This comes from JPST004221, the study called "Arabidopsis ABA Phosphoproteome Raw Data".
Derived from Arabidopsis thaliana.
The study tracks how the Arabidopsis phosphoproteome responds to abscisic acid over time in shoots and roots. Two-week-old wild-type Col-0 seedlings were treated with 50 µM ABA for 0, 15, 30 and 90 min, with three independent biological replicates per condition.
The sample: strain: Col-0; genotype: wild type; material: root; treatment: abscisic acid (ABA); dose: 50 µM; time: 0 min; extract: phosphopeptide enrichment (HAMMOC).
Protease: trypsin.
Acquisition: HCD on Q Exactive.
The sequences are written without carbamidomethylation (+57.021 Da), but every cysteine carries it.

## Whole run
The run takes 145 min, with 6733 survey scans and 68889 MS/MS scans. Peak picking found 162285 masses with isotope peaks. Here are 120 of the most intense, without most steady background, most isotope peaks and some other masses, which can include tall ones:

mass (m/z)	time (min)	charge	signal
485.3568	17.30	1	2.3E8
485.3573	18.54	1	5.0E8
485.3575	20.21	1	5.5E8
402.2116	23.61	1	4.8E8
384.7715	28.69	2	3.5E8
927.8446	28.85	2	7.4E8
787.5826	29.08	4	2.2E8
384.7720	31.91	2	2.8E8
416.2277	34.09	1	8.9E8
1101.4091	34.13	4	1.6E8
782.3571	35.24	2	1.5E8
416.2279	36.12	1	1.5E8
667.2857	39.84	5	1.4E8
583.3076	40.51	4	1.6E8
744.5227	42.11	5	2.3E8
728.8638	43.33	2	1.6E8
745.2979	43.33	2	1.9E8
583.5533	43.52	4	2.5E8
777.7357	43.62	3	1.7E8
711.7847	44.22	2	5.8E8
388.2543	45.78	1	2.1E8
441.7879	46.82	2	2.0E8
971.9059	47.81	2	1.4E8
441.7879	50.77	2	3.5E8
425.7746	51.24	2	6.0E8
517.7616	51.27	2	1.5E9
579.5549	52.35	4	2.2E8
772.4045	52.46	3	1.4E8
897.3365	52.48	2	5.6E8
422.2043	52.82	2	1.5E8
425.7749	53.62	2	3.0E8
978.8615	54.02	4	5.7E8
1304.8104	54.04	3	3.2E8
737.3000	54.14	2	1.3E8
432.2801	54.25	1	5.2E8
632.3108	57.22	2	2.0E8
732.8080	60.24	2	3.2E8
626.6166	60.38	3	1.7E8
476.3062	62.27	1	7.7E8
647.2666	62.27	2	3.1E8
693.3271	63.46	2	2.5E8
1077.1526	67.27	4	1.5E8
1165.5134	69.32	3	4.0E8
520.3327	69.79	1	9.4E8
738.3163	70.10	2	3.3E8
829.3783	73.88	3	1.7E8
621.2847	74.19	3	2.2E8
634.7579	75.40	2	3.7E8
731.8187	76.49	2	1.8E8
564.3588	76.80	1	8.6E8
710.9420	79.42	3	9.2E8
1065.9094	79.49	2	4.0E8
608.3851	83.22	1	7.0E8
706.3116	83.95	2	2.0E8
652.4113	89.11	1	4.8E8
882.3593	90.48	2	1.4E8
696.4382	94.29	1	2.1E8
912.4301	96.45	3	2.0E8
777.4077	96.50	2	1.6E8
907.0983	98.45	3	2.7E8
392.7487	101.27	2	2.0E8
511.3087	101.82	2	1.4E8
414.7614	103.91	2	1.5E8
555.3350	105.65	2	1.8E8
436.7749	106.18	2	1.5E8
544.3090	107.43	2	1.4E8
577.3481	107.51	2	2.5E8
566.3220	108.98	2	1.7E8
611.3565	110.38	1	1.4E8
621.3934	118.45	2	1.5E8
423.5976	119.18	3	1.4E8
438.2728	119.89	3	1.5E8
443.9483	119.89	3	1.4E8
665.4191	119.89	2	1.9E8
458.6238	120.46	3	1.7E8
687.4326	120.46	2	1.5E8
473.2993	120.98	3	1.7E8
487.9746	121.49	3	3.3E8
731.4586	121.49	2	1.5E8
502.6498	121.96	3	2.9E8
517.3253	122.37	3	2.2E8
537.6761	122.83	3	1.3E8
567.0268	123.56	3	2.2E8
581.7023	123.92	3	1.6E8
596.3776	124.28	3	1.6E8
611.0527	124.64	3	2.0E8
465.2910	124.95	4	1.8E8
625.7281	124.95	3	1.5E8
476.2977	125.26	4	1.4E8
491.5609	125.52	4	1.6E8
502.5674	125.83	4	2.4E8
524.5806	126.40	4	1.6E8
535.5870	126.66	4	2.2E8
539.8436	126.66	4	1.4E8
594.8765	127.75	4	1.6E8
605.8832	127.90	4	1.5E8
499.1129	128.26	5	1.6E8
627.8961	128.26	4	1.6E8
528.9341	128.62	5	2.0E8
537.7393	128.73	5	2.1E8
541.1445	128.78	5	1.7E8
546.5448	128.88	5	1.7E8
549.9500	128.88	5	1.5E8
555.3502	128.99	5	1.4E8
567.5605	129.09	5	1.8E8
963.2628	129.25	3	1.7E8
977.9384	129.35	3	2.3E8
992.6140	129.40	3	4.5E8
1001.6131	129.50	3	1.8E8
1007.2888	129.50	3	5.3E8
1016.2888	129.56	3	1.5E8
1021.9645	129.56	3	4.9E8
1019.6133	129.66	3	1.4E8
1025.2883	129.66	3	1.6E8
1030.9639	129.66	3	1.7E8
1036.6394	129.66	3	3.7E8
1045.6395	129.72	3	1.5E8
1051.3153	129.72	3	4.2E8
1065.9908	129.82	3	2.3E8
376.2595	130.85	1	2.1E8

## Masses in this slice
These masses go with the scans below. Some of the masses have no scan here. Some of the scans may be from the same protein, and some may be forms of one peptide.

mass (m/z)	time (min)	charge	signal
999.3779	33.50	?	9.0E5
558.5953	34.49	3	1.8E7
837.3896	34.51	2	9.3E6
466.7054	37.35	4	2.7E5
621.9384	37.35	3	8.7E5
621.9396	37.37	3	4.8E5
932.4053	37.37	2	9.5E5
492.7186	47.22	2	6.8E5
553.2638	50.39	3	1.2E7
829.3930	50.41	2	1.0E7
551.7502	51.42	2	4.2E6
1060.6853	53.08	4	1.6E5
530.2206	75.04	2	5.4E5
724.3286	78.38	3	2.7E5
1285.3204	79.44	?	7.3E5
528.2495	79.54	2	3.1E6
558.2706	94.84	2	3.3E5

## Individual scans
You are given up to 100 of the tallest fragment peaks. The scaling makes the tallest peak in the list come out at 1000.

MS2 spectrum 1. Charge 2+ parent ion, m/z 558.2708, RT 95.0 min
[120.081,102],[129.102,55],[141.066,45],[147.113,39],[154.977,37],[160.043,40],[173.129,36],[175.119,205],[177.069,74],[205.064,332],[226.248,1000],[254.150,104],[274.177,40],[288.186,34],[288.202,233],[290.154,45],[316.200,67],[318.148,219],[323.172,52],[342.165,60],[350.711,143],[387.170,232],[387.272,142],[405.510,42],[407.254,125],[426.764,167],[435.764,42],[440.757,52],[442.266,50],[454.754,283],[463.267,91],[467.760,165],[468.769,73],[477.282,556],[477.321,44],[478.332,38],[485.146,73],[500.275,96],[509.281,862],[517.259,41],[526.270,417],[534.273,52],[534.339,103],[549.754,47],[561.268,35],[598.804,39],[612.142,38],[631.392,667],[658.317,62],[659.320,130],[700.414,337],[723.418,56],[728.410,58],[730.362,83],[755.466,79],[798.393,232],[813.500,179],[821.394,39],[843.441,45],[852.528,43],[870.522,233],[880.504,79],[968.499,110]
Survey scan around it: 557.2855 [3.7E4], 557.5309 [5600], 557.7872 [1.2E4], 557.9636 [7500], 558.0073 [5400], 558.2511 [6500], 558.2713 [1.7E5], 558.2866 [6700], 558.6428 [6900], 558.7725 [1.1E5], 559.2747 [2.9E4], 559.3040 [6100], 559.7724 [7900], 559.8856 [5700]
Proposed peptides:
* M[Oxidation]GLS[Phospho]PFVLR (very strong, 99%)
From: Phosphatidylinositol 4-phosphate 5-kinase 1 (PIP5K1, Q56YP2) (or a close relative)
Fragment annotation:
* 175.119 = y(1)
* 288.202 = y(2)
* 387.272 = y(3)
* 534.339 = y(4)
* 631.392 = y(5)
* 316.200 = y(5)^2
* 798.393 = y(6)
* 968.499 = y(8)
* 205.064 = b(2)
* 318.148 = b(3)
* 485.146 = b(4)
* 700.414 = y(6)-98
* 350.711 = y(6)-98^2
* 813.500 = y(7)-98
* 407.254 = y(7)-98^2
* 870.522 = y(8)-98
* 435.764 = y(8)-98^2
* 141.066 = b(2)-64
* 254.150 = b(3)-64
* 387.170 = b(4)-98
* 730.362 = b(7)-98
* 843.441 = b(8)-98
* 177.069 = a(2)
* 290.154 = a(3)
* 509.281 = p-98^2
* 526.270 = p-64^2
* 549.754 = p-17^2
* 120.081 = F immonium

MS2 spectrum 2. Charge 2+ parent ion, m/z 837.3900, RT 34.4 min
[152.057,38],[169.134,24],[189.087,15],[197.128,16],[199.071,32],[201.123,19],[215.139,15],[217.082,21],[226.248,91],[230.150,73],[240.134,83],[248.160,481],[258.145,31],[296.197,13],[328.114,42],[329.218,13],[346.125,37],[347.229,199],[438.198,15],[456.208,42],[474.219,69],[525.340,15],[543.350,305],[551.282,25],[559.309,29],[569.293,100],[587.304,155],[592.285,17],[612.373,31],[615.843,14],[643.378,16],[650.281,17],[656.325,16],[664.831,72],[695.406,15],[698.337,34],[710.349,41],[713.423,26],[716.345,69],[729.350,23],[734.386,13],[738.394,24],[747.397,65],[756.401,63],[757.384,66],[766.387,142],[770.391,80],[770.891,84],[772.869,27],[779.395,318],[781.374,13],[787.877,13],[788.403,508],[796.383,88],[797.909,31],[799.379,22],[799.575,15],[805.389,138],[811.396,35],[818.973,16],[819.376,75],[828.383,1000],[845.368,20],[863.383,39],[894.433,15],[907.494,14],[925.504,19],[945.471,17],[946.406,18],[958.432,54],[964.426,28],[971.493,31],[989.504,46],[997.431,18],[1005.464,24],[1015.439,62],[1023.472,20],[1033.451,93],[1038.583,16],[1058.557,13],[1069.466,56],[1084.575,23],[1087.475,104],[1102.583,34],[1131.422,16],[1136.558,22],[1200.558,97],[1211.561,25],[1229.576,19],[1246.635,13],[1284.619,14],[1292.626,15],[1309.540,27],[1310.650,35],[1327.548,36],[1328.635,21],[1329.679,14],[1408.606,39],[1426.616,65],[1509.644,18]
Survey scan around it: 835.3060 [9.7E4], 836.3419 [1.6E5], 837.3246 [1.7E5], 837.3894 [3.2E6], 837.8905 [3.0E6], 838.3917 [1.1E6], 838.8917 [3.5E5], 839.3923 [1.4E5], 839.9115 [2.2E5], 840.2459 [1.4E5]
Proposed peptides:
* ESEKIEM[Oxidation]TS[Phospho]PVVTK (very strong, 99%)
From: SOUL heme-binding family protein (SOUL-1, F4IRX7)
Fragment annotation:
* 248.160 = y(2)
* 347.229 = y(3)
* 543.350 = y(5)
* 710.349 = y(6)
* 811.396 = y(7)
* 958.432 = y(8)
* 1087.475 = y(9)
* 1200.558 = y(10)
* 664.831 = y(11)^2
* 729.350 = y(12)^2
* 772.869 = y(13)^2
* 217.082 = b(2)
* 346.125 = b(3)
* 474.219 = b(4)
* 587.304 = b(5)
* 716.345 = b(6)
* 863.383 = b(7)
* 964.426 = b(8)
* 1131.422 = b(9)
* 1327.548 = b(11)
* 1426.616 = b(12)
* 230.150 = y(2)-18
* 329.218 = y(3)-18
* 525.340 = y(5)-18
* 612.373 = y(6)-98
* 713.423 = y(7)-98
* 894.433 = y(8)-64
* 989.504 = y(9)-98
* 1023.472 = y(9)-64
* 1069.466 = y(9)-18
* 1102.583 = y(10)-98
* 1136.558 = y(10)-64
* 1310.650 = y(11)-18
* 615.843 = y(11)-98^2
* 199.071 = b(2)-18
* 328.114 = b(3)-18
* 456.208 = b(4)-18
* 569.293 = b(5)-18
* 698.337 = b(6)-18
* 799.379 = b(7)-64
* 845.368 = b(7)-18
* 1033.451 = b(9)-98
* 1229.576 = b(11)-98
* 1309.540 = b(11)-18
* 1408.606 = b(12)-18
* 1509.644 = b(13)-18
* 189.087 = a(2)
* 559.309 = a(5)
* 788.403 = p-98^2
* 805.389 = p-64^2
* 828.383 = p-18^2
* 169.134 = int PV-28
* 197.128 = int PV
* 201.123 = int VT
* 240.134 = int EK-18
* 258.145 = int EK
* 296.197 = int PVV

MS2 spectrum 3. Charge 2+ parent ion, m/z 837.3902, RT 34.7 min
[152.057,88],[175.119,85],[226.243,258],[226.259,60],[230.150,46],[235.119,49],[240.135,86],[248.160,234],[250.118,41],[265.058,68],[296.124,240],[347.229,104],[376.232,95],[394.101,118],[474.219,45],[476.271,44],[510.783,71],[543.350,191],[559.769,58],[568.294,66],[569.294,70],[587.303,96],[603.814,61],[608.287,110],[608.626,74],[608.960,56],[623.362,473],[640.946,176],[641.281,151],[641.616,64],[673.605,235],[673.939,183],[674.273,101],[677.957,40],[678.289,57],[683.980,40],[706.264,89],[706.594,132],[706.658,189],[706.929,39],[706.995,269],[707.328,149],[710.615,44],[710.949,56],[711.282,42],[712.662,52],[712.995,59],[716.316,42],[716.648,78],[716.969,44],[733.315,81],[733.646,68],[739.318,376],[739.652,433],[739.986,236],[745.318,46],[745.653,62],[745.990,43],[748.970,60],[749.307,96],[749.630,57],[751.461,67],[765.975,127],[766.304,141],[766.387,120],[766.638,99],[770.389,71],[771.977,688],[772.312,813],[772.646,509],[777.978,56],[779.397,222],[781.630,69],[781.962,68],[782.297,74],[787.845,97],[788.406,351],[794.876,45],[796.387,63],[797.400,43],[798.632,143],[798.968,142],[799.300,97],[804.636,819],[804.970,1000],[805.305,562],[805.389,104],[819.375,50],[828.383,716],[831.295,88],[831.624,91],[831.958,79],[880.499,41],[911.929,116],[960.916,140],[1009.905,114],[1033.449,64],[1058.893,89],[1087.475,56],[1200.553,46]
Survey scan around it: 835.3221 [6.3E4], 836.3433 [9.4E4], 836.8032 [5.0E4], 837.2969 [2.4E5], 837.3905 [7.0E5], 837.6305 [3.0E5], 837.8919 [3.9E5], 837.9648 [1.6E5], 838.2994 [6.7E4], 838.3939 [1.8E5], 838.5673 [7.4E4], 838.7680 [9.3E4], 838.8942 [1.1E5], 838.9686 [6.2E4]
The same precursor as scan 2 and at about the same time. Shared peaks include that scan's b(4), b(5), y(2), y(3), y(5), y(9) and y(10).
Proposed peptides:
* ESEKIEM[Oxidation]TS[Phospho]PVVTK (moderate, 75%)
* ESEKIEM[Oxidation]T[Phospho]SPVVTK (very weak, 10%)
The doubt is over which residue is modified.
From: SOUL heme-binding family protein (SOUL-1, F4IRX7)
Fragment annotation for the first candidate:
* 248.160 = y(2)
* 347.229 = y(3)
* 543.350 = y(5)
* 1087.475 = y(9)
* 1200.553 = y(10)
* 474.219 = b(4)
* 587.303 = b(5)
* 230.150 = y(2)-18
* 569.294 = b(5)-18
* 1033.449 = b(9)-98
* 788.406 = p-98^2
* 805.389 = p-64^2
* 828.383 = p-18^2

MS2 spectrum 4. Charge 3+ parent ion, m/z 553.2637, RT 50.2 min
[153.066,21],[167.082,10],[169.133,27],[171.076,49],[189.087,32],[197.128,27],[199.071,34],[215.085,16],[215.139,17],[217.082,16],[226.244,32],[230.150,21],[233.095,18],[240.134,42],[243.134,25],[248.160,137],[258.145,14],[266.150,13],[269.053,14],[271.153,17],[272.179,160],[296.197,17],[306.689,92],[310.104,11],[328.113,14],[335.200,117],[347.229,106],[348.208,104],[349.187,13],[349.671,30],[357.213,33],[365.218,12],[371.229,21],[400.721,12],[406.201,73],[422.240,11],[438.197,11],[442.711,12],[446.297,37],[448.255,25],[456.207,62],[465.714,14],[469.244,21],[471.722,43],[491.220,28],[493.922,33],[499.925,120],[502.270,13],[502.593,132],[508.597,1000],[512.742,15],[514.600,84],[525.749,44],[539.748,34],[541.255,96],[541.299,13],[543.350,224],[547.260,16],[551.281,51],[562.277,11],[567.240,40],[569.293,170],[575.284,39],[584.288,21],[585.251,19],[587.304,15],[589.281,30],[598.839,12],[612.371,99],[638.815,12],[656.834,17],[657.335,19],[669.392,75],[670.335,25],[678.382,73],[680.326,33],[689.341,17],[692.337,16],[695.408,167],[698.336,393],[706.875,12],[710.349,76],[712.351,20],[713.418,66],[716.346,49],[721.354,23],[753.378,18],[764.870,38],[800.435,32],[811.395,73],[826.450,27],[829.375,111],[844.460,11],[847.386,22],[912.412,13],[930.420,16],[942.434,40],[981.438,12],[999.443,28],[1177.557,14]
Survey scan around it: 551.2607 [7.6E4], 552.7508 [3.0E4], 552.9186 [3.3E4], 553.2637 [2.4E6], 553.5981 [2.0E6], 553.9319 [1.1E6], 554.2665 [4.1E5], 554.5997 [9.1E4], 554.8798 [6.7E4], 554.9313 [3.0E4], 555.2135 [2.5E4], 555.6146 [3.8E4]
Compared with scan 2, the neutral mass is about 16.00 Da lighter. Recurring here: scan 2's b(2), b(5), b(6), y(2), y(3), y(5), y(6) and y(7). Shifted by that mass, divided by the ion's charge: that scan's b(7) to 847.386, y(8) to 942.434, y(11)^2 to 656.834, y(12)^2 to 721.354, y(13)^2 to 764.870.
Proposed peptides:
* ESEKIEMTS[Phospho]PVVTK (very strong, 99%)
From: SOUL heme-binding family protein (SOUL-1, F4IRX7)
Fragment annotation:
* 248.160 = y(2)
* 347.229 = y(3)
* 446.297 = y(4)
* 543.350 = y(5)
* 272.179 = y(5)^2
* 710.349 = y(6)
* 811.395 = y(7)
* 406.201 = y(7)^2
* 942.434 = y(8)
* 471.722 = y(8)^2
* 656.834 = y(11)^2
* 721.354 = y(12)^2
* 764.870 = y(13)^2
* 217.082 = b(2)
* 587.304 = b(5)
* 716.346 = b(6)
* 847.386 = b(7)
* 230.150 = y(2)-18
* 215.139 = y(4)-17^2
* 612.371 = y(6)-98
* 692.337 = y(6)-18
* 306.689 = y(6)-98^2
* 713.418 = y(7)-98
* 357.213 = y(7)-98^2
* 844.460 = y(8)-98
* 712.351 = y(12)-18^2
* 199.071 = b(2)-18
* 328.113 = b(3)-18
* 456.207 = b(4)-18
* 569.293 = b(5)-18
* 698.336 = b(6)-18
* 349.671 = b(6)-18^2
* 829.375 = b(7)-18
* 930.420 = b(8)-18
* 465.714 = b(8)-18^2
* 189.087 = a(2)
* 547.260 = p-18^3
* 169.133 = int PV-28
* 197.128 = int PV
* 215.085 = int MT-18
* 233.095 = int MT
* 240.134 = int EK-18
* 243.134 = int IE
* 258.145 = int EK
* 269.053 = int TS[Phospho]
* 296.197 = int PVV
* 371.229 = int EKI
* 502.270 = int KIEM
* 657.335 = y(11)^2 iso1

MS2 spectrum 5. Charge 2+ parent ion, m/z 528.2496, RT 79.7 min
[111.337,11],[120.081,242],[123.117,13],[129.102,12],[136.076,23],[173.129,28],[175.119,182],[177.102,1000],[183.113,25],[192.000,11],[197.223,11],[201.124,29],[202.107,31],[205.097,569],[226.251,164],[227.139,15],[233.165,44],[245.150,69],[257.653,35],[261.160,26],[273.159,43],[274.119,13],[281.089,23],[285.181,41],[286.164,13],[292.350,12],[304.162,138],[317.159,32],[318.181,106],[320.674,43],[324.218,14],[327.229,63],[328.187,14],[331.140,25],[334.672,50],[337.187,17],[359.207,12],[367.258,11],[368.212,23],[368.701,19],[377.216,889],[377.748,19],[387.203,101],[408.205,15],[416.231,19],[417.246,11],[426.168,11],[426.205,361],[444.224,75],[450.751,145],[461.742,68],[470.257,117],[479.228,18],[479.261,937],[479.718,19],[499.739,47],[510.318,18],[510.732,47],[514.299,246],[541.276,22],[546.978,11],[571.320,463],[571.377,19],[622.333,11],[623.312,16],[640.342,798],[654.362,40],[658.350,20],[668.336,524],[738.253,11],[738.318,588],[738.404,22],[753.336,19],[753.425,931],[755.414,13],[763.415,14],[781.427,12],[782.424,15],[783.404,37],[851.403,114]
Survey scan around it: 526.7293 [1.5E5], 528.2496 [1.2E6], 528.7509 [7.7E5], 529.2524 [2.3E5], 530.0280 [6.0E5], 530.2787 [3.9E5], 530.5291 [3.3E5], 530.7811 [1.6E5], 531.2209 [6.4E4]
Proposed peptides:
* GFLS[Phospho]GPIER (very strong, 99%)
From: Probable protein phosphatase 2C 4 (PLL5, Q9LQN6) (or a close relative)
Fragment annotation:
* 175.119 = y(1)
* 304.162 = y(2)
* 417.246 = y(3)
* 514.299 = y(4)
* 257.653 = y(4)^2
* 571.320 = y(5)
* 286.164 = y(5)^2
* 738.318 = y(6)
* 851.403 = y(7)
* 426.205 = y(7)^2
* 499.739 = y(8)^2
* 205.097 = b(2)
* 318.181 = b(3)
* 640.342 = y(6)-98
* 320.674 = y(6)-98^2
* 753.425 = y(7)-98
* 377.216 = y(7)-98^2
* 450.751 = y(8)-98^2
* 387.203 = b(4)-98
* 444.224 = b(5)-98
* 541.276 = b(6)-98
* 654.362 = b(7)-98
* 783.404 = b(8)-98
* 177.102 = a(2)
* 479.261 = p-98^2
* 233.165 = int FL-28
* 261.160 = int FL
* 281.089 = int LS[Phospho]
* 120.081 = F immonium

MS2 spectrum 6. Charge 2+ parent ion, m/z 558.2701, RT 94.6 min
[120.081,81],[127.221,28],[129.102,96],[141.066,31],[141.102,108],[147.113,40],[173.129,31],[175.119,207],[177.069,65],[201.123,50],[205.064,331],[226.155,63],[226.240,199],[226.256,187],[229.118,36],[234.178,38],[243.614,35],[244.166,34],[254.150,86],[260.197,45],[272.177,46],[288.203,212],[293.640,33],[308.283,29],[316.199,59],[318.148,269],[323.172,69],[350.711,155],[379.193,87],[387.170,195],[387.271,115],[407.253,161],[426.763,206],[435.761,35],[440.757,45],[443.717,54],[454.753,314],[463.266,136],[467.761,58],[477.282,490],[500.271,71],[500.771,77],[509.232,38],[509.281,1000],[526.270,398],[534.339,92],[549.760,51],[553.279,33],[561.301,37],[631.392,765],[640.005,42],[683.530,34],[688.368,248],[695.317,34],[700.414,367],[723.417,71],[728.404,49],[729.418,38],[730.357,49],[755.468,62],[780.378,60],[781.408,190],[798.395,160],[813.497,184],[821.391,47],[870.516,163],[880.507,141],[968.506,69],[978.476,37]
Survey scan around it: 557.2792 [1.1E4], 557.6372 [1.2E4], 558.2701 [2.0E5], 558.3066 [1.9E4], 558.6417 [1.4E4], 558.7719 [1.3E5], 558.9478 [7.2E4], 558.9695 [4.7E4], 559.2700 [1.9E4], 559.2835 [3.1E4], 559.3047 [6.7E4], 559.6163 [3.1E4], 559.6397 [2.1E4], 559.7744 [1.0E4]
Same precursor as scan 1 and at about the same time. Shared peaks include scan 1's b(3), y(1), y(2), y(3), y(4), y(5), y(5)^2 and y(6).
Proposed peptides:
* M[Oxidation]GLS[Phospho]PFVLR (very strong, 99%)
From: Phosphatidylinositol 4-phosphate 5-kinase 1 (PIP5K1, Q56YP2) (or a close relative)
Fragment annotation:
* 175.119 = y(1)
* 288.203 = y(2)
* 387.271 = y(3)
* 534.339 = y(4)
* 631.392 = y(5)
* 316.199 = y(5)^2
* 798.395 = y(6)
* 205.064 = b(2)
* 318.148 = b(3)
* 700.414 = y(6)-98
* 780.378 = y(6)-18
* 350.711 = y(6)-98^2
* 813.497 = y(7)-98
* 407.253 = y(7)-98^2
* 870.516 = y(8)-98
* 435.761 = y(8)-98^2
* 141.066 = b(2)-64
* 254.150 = b(3)-64
* 387.170 = b(4)-98
* 730.357 = b(7)-98
* 177.069 = a(2)
* 509.281 = p-98^2
* 526.270 = p-64^2
* 549.760 = p-17^2
* 120.081 = F immonium

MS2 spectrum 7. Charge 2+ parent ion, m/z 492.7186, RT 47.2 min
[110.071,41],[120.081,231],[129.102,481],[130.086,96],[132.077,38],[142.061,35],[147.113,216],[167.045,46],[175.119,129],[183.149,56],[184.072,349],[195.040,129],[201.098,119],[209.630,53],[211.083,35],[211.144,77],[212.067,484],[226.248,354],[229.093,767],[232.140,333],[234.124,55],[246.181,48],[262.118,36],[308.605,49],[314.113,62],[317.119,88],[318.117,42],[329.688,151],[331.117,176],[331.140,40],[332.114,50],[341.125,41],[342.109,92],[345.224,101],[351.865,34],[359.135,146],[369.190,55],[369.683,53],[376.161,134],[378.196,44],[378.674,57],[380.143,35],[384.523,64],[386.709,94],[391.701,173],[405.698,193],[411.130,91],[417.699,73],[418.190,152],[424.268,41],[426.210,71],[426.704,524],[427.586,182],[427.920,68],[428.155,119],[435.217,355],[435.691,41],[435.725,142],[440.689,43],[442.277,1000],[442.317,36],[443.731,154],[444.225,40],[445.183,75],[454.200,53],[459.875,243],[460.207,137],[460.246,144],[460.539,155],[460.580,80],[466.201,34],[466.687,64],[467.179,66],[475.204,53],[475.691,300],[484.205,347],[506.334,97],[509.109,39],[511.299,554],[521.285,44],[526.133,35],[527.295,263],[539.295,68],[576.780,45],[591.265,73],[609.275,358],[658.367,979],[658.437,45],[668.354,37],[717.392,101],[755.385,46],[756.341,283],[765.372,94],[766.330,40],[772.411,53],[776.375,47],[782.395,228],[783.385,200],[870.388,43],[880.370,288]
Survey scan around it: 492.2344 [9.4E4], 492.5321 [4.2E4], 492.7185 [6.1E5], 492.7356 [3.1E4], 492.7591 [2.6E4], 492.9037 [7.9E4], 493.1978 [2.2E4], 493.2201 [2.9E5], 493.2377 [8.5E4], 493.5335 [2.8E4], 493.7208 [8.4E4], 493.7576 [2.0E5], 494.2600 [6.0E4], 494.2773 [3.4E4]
Proposed peptides:
* NNFS[Phospho]PLGR (very strong, 99%)
From: Putative 1-phosphatidylinositol-3-phosphate 5-kinase FAB1C (FAB1C, Q9SSJ8)
Fragment annotation:
* 175.119 = y(1)
* 232.140 = y(2)
* 345.224 = y(3)
* 442.277 = y(4)
* 609.275 = y(5)
* 756.341 = y(6)
* 378.674 = y(6)^2
* 870.388 = y(7)
* 229.093 = b(2)
* 376.161 = b(3)
* 424.268 = y(4)-18
* 511.299 = y(5)-98
* 591.265 = y(5)-18
* 658.367 = y(6)-98
* 329.688 = y(6)-98^2
* 772.411 = y(7)-98
* 386.709 = y(7)-98^2
* 211.083 = b(2)-18
* 212.067 = b(2)-17
* 359.135 = b(3)-17
* 445.183 = b(4)-98
* 526.133 = b(4)-17
* 201.098 = a(2)
* 443.731 = p-98^2
* 484.205 = p-17^2
* 183.149 = int PL-28
* 211.144 = int PL
* 234.124 = int NF-28
* 262.118 = int NF
* 120.081 = F immonium

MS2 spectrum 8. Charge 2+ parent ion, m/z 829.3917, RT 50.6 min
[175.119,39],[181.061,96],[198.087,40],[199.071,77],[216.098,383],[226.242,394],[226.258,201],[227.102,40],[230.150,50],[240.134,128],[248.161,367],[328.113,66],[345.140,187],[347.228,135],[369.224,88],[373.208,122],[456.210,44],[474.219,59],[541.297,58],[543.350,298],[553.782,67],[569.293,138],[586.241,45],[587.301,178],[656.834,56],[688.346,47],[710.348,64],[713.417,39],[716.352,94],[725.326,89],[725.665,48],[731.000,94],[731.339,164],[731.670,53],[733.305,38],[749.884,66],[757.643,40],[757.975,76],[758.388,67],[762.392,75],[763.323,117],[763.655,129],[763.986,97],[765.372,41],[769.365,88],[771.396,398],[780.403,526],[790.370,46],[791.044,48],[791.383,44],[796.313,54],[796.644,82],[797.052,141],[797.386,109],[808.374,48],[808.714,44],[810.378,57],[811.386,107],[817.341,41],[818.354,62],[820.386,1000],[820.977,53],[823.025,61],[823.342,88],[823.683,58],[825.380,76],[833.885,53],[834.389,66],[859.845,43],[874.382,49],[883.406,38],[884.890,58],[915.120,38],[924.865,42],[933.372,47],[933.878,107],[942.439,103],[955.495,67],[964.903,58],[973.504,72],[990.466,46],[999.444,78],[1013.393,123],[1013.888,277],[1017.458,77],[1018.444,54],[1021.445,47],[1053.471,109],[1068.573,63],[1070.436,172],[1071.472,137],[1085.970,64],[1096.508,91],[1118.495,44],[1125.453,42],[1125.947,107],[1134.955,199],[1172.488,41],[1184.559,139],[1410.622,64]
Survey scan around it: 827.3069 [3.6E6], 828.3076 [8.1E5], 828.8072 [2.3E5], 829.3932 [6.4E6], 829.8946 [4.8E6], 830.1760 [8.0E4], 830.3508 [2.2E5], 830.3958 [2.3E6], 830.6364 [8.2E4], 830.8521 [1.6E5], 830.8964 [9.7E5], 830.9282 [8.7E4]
The same neutral mass as scan 4, at another charge and at about the same time. The peaks in common include scan 4's b(5), b(6), y(2), y(3), y(5), y(6), y(8) and y(11)^2.
Proposed peptides:
* ESEKIEMTS[Phospho]PVVTK (strong, 95%)
From: SOUL heme-binding family protein (SOUL-1, F4IRX7)
Fragment annotation:
* 248.161 = y(2)
* 347.228 = y(3)
* 543.350 = y(5)
* 710.348 = y(6)
* 942.439 = y(8)
* 1071.472 = y(9)
* 1184.559 = y(10)
* 656.834 = y(11)^2
* 474.219 = b(4)
* 587.301 = b(5)
* 716.352 = b(6)
* 1410.622 = b(12)
* 230.150 = y(2)-18
* 713.417 = y(7)-98
* 973.504 = y(9)-98
* 1053.471 = y(9)-18
* 199.071 = b(2)-18
* 328.113 = b(3)-18
* 456.210 = b(4)-18
* 569.293 = b(5)-18
* 1017.458 = b(9)-98
* 688.346 = a(6)
* 780.403 = p-98^2
* 820.386 = p-18^2

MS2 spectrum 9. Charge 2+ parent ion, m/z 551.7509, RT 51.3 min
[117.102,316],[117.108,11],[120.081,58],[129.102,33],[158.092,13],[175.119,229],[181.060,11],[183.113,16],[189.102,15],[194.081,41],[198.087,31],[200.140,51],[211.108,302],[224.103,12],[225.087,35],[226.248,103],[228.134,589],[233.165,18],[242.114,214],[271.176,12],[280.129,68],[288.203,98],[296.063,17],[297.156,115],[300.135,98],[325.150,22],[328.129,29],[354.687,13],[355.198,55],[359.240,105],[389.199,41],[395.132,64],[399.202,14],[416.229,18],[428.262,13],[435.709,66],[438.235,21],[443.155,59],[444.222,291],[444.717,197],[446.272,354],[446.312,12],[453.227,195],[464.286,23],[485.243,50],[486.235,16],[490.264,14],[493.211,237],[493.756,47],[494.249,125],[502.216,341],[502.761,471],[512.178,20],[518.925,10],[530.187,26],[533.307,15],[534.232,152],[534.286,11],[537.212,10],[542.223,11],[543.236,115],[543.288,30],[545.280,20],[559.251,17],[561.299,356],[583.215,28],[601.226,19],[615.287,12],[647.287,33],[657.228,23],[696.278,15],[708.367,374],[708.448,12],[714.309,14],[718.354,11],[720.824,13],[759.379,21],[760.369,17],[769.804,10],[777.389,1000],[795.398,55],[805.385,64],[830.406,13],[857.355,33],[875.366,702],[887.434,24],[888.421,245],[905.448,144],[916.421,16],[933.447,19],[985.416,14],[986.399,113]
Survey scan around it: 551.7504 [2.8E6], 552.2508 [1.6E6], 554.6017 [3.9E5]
Proposed peptides:
* VQS[Phospho]FDSAIR (very strong, 99%)
From: Putative 1-phosphatidylinositol-3-phosphate 5-kinase FAB1C (FAB1C, Q9SSJ8)
Fragment annotation:
* 175.119 = y(1)
* 288.203 = y(2)
* 359.240 = y(3)
* 446.272 = y(4)
* 561.299 = y(5)
* 708.367 = y(6)
* 354.687 = y(6)^2
* 875.366 = y(7)
* 502.216 = y(8)^2
* 228.134 = b(2)
* 395.132 = b(3)
* 657.228 = b(5)
* 158.092 = y(1)-17
* 271.176 = y(2)-17
* 428.262 = y(4)-18
* 543.288 = y(5)-18
* 777.389 = y(7)-98
* 857.355 = y(7)-18
* 389.199 = y(7)-98^2
* 905.448 = y(8)-98
* 985.416 = y(8)-18
* 986.399 = y(8)-17
* 453.227 = y(8)-98^2
* 493.211 = y(8)-18^2
* 211.108 = b(2)-17
* 297.156 = b(3)-98
* 444.222 = b(4)-98
* 559.251 = b(5)-98
* 830.406 = b(8)-98
* 200.140 = a(2)
* 502.761 = p-98^2
* 543.236 = p-17^2
* 296.063 = int QS[Phospho]
* 120.081 = F immonium

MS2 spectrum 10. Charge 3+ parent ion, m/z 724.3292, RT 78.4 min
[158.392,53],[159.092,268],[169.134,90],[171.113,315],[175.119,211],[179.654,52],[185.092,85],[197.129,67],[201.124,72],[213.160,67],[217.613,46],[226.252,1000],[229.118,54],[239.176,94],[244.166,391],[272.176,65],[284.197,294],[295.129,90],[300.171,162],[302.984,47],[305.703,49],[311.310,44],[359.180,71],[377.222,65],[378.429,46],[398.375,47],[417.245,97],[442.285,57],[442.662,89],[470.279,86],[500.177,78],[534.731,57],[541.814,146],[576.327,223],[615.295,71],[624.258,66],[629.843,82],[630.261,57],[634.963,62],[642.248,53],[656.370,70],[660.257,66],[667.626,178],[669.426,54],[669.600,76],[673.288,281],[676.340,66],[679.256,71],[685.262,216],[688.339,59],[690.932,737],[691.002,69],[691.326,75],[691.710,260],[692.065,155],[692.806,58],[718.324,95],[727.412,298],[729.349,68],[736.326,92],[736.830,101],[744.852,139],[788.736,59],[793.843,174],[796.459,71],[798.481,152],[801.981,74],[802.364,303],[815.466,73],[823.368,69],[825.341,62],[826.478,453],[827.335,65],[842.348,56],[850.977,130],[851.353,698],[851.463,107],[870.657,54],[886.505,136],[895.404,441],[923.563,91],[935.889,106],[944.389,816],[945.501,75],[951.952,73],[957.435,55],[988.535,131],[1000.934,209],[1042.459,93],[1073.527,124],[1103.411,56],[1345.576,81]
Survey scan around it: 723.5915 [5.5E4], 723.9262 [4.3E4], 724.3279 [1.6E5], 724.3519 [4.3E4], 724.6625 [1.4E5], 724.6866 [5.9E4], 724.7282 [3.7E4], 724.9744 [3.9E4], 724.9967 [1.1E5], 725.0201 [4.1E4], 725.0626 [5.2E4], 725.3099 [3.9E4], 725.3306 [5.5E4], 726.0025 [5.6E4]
Proposed peptides:
* GLLWDDSNVESKS[Phospho]QDLER (strong, 95%)
From: Probable protein phosphatase 2C 4 (PLL5, Q9LQN6)
Fragment annotation:
* 175.119 = y(1)
* 417.245 = y(3)
* 827.335 = y(6)
* 1042.459 = y(8)
* 692.806 = y(11)^2
* 736.326 = y(12)^2
* 793.843 = y(13)^2
* 851.353 = y(14)^2
* 944.389 = y(15)^2
* 1000.934 = y(16)^2
* 667.626 = y(16)^3
* 171.113 = b(2)
* 284.197 = b(3)
* 470.279 = b(4)
* 729.349 = y(6)-98
* 1073.527 = y(9)-98
* 744.852 = y(13)-98^2
* 802.364 = y(14)-98^2
* 842.348 = y(14)-18^2
* 895.404 = y(15)-98^2
* 935.889 = y(15)-17^2
* 951.952 = y(16)-98^2
* 442.285 = a(4)
* 718.324 = p-18^3
* 159.092 = W immonium
* 736.830 = y(12)^2 iso1

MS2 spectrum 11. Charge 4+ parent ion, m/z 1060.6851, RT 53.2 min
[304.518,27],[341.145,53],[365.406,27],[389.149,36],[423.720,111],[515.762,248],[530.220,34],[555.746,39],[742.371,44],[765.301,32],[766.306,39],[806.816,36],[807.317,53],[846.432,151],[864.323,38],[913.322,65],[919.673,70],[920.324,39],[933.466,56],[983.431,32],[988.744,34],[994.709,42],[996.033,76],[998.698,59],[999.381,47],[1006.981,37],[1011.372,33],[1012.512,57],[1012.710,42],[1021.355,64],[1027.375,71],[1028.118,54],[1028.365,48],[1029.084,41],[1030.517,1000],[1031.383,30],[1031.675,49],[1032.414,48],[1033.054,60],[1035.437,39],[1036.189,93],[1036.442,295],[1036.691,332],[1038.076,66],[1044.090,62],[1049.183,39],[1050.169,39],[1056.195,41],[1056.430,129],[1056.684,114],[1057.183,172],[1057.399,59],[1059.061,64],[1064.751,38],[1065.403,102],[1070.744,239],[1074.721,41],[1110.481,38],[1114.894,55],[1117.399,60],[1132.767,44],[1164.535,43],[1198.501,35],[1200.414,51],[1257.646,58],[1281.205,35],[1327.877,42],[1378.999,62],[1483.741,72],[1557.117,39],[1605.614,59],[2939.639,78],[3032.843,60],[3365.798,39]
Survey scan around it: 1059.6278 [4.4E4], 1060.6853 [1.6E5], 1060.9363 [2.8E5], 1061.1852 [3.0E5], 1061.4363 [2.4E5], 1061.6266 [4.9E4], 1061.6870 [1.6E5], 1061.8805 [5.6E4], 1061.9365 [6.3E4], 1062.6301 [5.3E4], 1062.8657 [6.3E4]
Proposed peptides:
* MQEGSDERDEQSHT[Phospho]DSEAN[Deamidated]GDNKDPENIPSPGTSLSER (strong, 90%)
From: Putative 1-phosphatidylinositol-3-phosphate 5-kinase FAB1C (FAB1C, Q9SSJ8)
Fragment annotation:
* 846.432 = y(8)
* 423.720 = y(8)^2
* 933.466 = y(9)
* 1030.517 = y(10)
* 515.762 = y(10)^2
* 1257.646 = y(12)
* 1483.741 = y(14)
* 742.371 = y(14)^2
* 1006.981 = y(19)^2
* 1164.535 = y(22)^2
* 389.149 = b(3)
* 765.301 = b(13)^2
* 913.322 = b(15)^2
* 1021.355 = b(17)^2
* 1200.414 = b(21)^2
* 1378.999 = b(24)^2
* 919.673 = b(24)^3
* 1033.054 = b(27)^3
* 1605.614 = b(28)^2
* 1070.744 = b(28)^3
* 1012.512 = y(10)-18
* 1031.383 = b(9)-17
* 806.816 = b(14)-98^2
* 1065.403 = b(19)-98^2
* 1036.189 = p-98^4
* 1056.430 = p-17^4
* 341.145 = int PEN
* 530.220 = int ERDE
* 807.317 = b(14)-98^2 iso1
* 1036.442 = p-98^4 iso1
* 1036.691 = p-98^4 iso2
* 1056.684 = p-17^4 iso1

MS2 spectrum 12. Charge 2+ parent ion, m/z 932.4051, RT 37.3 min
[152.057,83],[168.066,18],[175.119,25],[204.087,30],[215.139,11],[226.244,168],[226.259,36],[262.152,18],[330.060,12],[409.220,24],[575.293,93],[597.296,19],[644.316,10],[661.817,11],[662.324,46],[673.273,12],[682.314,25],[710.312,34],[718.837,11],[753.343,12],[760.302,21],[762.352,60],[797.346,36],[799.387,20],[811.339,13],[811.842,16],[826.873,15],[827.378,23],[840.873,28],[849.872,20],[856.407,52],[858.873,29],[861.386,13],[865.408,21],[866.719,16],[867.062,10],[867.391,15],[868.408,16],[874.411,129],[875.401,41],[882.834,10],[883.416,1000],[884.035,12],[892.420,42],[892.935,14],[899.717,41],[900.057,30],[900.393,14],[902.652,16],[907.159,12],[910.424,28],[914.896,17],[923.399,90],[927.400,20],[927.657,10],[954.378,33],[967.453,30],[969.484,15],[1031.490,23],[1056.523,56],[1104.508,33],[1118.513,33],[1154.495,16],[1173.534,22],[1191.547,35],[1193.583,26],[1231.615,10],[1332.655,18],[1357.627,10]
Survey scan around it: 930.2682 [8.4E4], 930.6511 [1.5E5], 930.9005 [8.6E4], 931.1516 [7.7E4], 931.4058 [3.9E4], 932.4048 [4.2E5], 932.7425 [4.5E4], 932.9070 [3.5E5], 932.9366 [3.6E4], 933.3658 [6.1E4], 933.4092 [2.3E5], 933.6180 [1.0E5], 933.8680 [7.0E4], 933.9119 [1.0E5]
Proposed peptides:
* LESNEHSLGHSPS[Phospho]FSR (very strong, 98%)
From: Protein METABOLIC NETWORK MODULATOR 1 (MNM1, Q8L7T9)
Fragment annotation:
* 175.119 = y(1)
* 262.152 = y(2)
* 409.220 = y(3)
* 673.273 = y(5)
* 760.302 = y(6)
* 954.378 = y(8)
* 1154.495 = y(10)
* 811.339 = y(14)^2
* 710.312 = b(6)
* 797.346 = b(7)
* 910.424 = b(8)
* 967.453 = b(9)
* 1104.508 = b(10)
* 1191.547 = b(11)
* 575.293 = y(5)-98
* 662.324 = y(6)-98
* 799.387 = y(7)-98
* 856.407 = y(8)-98
* 969.484 = y(9)-98
* 1056.523 = y(10)-98
* 1193.583 = y(11)-98
* 597.296 = y(11)-98^2
* 661.817 = y(12)-98^2
* 718.837 = y(13)-98^2
* 762.352 = y(14)-98^2
* 826.873 = y(15)-98^2
* 892.420 = b(8)-18
* 1173.534 = b(11)-18
* 1357.627 = b(13)-98
* 215.139 = a(2)
* 682.314 = a(6)
* 883.416 = p-98^2
* 923.399 = p-18^2
* 811.842 = y(14)^2 iso1
* 827.378 = y(15)-98^2 iso1

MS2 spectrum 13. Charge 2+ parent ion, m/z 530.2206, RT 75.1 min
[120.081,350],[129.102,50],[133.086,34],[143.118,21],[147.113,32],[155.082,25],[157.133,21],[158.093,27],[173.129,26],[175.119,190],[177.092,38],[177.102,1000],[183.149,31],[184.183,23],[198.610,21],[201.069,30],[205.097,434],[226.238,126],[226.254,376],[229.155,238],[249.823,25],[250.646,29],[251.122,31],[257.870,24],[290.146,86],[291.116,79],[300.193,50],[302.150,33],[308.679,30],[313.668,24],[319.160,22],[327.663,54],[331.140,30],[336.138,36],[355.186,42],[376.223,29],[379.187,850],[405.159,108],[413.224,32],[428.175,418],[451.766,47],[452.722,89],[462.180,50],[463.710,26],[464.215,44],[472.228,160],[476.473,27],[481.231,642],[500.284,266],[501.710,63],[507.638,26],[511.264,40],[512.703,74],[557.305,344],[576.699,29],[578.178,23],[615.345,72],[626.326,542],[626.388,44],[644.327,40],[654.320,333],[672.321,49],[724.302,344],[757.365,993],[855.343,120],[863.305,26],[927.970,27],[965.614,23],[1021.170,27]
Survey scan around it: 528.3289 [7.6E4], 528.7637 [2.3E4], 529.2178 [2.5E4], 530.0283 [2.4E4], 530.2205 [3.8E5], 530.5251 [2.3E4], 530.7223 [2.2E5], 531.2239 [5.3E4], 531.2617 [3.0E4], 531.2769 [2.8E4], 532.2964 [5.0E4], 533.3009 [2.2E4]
Proposed peptides:
* GFMS[Phospho]GPLDR (very strong, 99%)
From: Probable protein phosphatase 2C 4 (PLL5, Q9LQN6)
Fragment annotation:
* 175.119 = y(1)
* 290.146 = y(2)
* 500.284 = y(4)
* 250.646 = y(4)^2
* 557.305 = y(5)
* 724.302 = y(6)
* 855.343 = y(7)
* 428.175 = y(7)^2
* 501.710 = y(8)^2
* 205.097 = b(2)
* 336.138 = b(3)
* 158.093 = y(1)-17
* 626.326 = y(6)-98
* 313.668 = y(6)-98^2
* 757.365 = y(7)-98
* 379.187 = y(7)-98^2
* 452.722 = y(8)-98^2
* 405.159 = b(4)-98
* 462.180 = b(5)-98
* 672.321 = b(7)-98
* 177.102 = a(2)
* 481.231 = p-98^2
* 155.082 = int GP
* 120.081 = F immonium

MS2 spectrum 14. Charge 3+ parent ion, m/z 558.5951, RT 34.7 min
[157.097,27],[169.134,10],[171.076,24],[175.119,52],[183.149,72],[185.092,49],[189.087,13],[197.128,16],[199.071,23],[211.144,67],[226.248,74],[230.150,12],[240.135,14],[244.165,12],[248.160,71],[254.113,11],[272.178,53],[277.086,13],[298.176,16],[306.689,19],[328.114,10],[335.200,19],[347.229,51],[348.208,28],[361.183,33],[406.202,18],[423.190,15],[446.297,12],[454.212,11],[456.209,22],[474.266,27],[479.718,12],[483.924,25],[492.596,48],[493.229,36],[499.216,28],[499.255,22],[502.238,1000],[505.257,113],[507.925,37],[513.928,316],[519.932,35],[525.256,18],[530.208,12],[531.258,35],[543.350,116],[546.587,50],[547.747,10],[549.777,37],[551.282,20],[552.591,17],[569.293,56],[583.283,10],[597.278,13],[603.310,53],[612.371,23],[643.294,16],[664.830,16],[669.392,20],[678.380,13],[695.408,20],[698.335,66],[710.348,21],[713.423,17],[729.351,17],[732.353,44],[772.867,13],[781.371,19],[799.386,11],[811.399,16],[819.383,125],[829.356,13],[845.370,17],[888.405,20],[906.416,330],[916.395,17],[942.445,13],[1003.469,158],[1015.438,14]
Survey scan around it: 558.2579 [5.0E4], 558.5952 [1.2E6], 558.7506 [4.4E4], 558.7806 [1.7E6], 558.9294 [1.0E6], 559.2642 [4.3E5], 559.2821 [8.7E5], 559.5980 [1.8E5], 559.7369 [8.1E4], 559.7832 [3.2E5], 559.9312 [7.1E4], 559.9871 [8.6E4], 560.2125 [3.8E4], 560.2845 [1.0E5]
Same neutral mass as scan 2, at another charge and at about the same time. Shared peaks include scan 2's y(2), y(3), y(5), y(6), y(7), y(11)^2, y(12)^2 and y(13)^2.
Proposed peptides:
* ESEKIEM[Oxidation]TS[Phospho]PVVTK (very strong, 99%)
From: SOUL heme-binding family protein (SOUL-1, F4IRX7)
Fragment annotation:
* 248.160 = y(2)
* 347.229 = y(3)
* 446.297 = y(4)
* 543.350 = y(5)
* 272.178 = y(5)^2
* 710.348 = y(6)
* 811.399 = y(7)
* 406.202 = y(7)^2
* 479.718 = y(8)^2
* 664.830 = y(11)^2
* 729.351 = y(12)^2
* 772.867 = y(13)^2
* 230.150 = y(2)-18
* 612.371 = y(6)-98
* 306.689 = y(6)-98^2
* 713.423 = y(7)-98
* 199.071 = b(2)-18
* 328.114 = b(3)-18
* 456.209 = b(4)-18
* 569.293 = b(5)-18
* 698.335 = b(6)-18
* 799.386 = b(7)-64
* 845.370 = b(7)-18
* 423.190 = b(7)-18^2
* 189.087 = a(2)
* 552.591 = p-18^3

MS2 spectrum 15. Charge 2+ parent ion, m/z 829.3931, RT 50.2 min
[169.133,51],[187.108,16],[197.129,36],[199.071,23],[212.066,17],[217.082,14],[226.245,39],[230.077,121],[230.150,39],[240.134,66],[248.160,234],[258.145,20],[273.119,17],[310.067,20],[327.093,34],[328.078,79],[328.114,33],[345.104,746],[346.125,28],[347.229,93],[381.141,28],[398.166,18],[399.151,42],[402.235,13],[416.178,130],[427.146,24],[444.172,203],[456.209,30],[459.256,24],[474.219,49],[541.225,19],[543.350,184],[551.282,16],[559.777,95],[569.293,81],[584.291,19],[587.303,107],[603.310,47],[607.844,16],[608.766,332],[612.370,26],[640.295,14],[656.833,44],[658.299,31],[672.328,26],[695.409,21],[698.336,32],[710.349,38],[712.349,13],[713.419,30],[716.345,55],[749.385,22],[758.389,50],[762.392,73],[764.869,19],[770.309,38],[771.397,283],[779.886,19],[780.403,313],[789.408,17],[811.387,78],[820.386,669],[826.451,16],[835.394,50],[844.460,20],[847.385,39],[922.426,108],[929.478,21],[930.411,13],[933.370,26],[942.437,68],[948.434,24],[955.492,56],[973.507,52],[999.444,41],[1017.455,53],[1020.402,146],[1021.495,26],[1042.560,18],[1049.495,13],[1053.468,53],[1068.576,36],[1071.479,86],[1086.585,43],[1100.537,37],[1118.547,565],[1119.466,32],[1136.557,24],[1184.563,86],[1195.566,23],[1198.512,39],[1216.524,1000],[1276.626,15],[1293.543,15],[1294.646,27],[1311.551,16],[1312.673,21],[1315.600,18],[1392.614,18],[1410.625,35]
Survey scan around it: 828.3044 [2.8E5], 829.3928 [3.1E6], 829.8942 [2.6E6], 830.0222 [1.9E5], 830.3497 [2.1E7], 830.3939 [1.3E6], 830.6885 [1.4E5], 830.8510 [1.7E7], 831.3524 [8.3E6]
Same neutral mass as scan 4, at another charge and at about the same time. Shared peaks include that scan's b(7), y(2), y(3), y(5), y(6), y(8), y(11)^2 and y(13)^2.
Proposed peptides:
* ESEKIEMTS[Phospho]PVVTK (very strong, 99%)
From: SOUL heme-binding family protein (SOUL-1, F4IRX7)
Fragment annotation:
* 248.160 = y(2)
* 347.229 = y(3)
* 543.350 = y(5)
* 710.349 = y(6)
* 942.437 = y(8)
* 1071.479 = y(9)
* 1184.563 = y(10)
* 656.833 = y(11)^2
* 764.869 = y(13)^2
* 217.082 = b(2)
* 346.125 = b(3)
* 474.219 = b(4)
* 587.303 = b(5)
* 716.345 = b(6)
* 847.385 = b(7)
* 948.434 = b(8)
* 1311.551 = b(11)
* 1410.625 = b(12)
* 230.150 = y(2)-18
* 612.370 = y(6)-98
* 713.419 = y(7)-98
* 844.460 = y(8)-98
* 973.507 = y(9)-98
* 1053.468 = y(9)-18
* 1086.585 = y(10)-98
* 1294.646 = y(11)-18
* 607.844 = y(11)-98^2
* 712.349 = y(12)-18^2
* 199.071 = b(2)-18
* 328.114 = b(3)-18
* 456.209 = b(4)-18
* 569.293 = b(5)-18
* 698.336 = b(6)-18
* 1017.455 = b(9)-98
* 1293.543 = b(11)-18
* 1392.614 = b(12)-18
* 780.403 = p-98^2
* 820.386 = p-18^2

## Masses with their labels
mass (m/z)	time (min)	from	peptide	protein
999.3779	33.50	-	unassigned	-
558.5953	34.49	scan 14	ESEKIEM[Oxidation]TS[Phospho]PVVTK	SOUL-1
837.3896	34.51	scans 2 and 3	ESEKIEM[Oxidation]TS[Phospho]PVVTK	SOUL-1
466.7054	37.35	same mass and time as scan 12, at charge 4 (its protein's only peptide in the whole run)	LESNEHSLGHSPS[Phospho]FSR	MNM1 (rests on one peptide)
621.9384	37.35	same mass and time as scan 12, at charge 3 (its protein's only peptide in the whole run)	LESNEHSLGHSPS[Phospho]FSR	MNM1 (rests on one peptide)
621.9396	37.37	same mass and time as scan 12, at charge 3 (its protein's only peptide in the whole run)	LESNEHSLGHSPS[Phospho]FSR	MNM1 (rests on one peptide)
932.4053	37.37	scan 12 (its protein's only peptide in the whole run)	LESNEHSLGHSPS[Phospho]FSR	MNM1 (rests on one peptide)
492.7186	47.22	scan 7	NNFS[Phospho]PLGR	FAB1C
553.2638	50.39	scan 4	ESEKIEMTS[Phospho]PVVTK	SOUL-1
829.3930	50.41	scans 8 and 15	ESEKIEMTS[Phospho]PVVTK	SOUL-1
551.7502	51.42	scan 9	VQS[Phospho]FDSAIR	FAB1C
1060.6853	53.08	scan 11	MQEGSDERDEQSHT[Phospho]DSEAN[Deamidated]GDNKDPENIPSPGTSLSER	FAB1C
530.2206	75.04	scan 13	GFMS[Phospho]GPLDR	PLL5
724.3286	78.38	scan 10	GLLWDDSNVESKS[Phospho]QDLER	PLL5
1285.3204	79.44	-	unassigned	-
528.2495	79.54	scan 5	GFLS[Phospho]GPIER	PLL5 (or a close relative)
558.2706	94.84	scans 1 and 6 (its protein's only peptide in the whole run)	M[Oxidation]GLS[Phospho]PFVLR	PIP5K1 (or a close relative) (rests on one peptide)

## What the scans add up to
- Scans 5, 10 and 13: 3 peptides of Probable protein phosphatase 2C 4 (PLL5, Q9LQN6). These scans cover residues 131-148 and 311-328 of its 662 residues. 1 of the peptides could also come from a close relative.
- Scans 7, 9 and 11: 3 peptides of Putative 1-phosphatidylinositol-3-phosphate 5-kinase FAB1C (FAB1C, Q9SSJ8). These scans cover residues 196-203, 1105-1142 and 1182-1190 of its 1648 residues.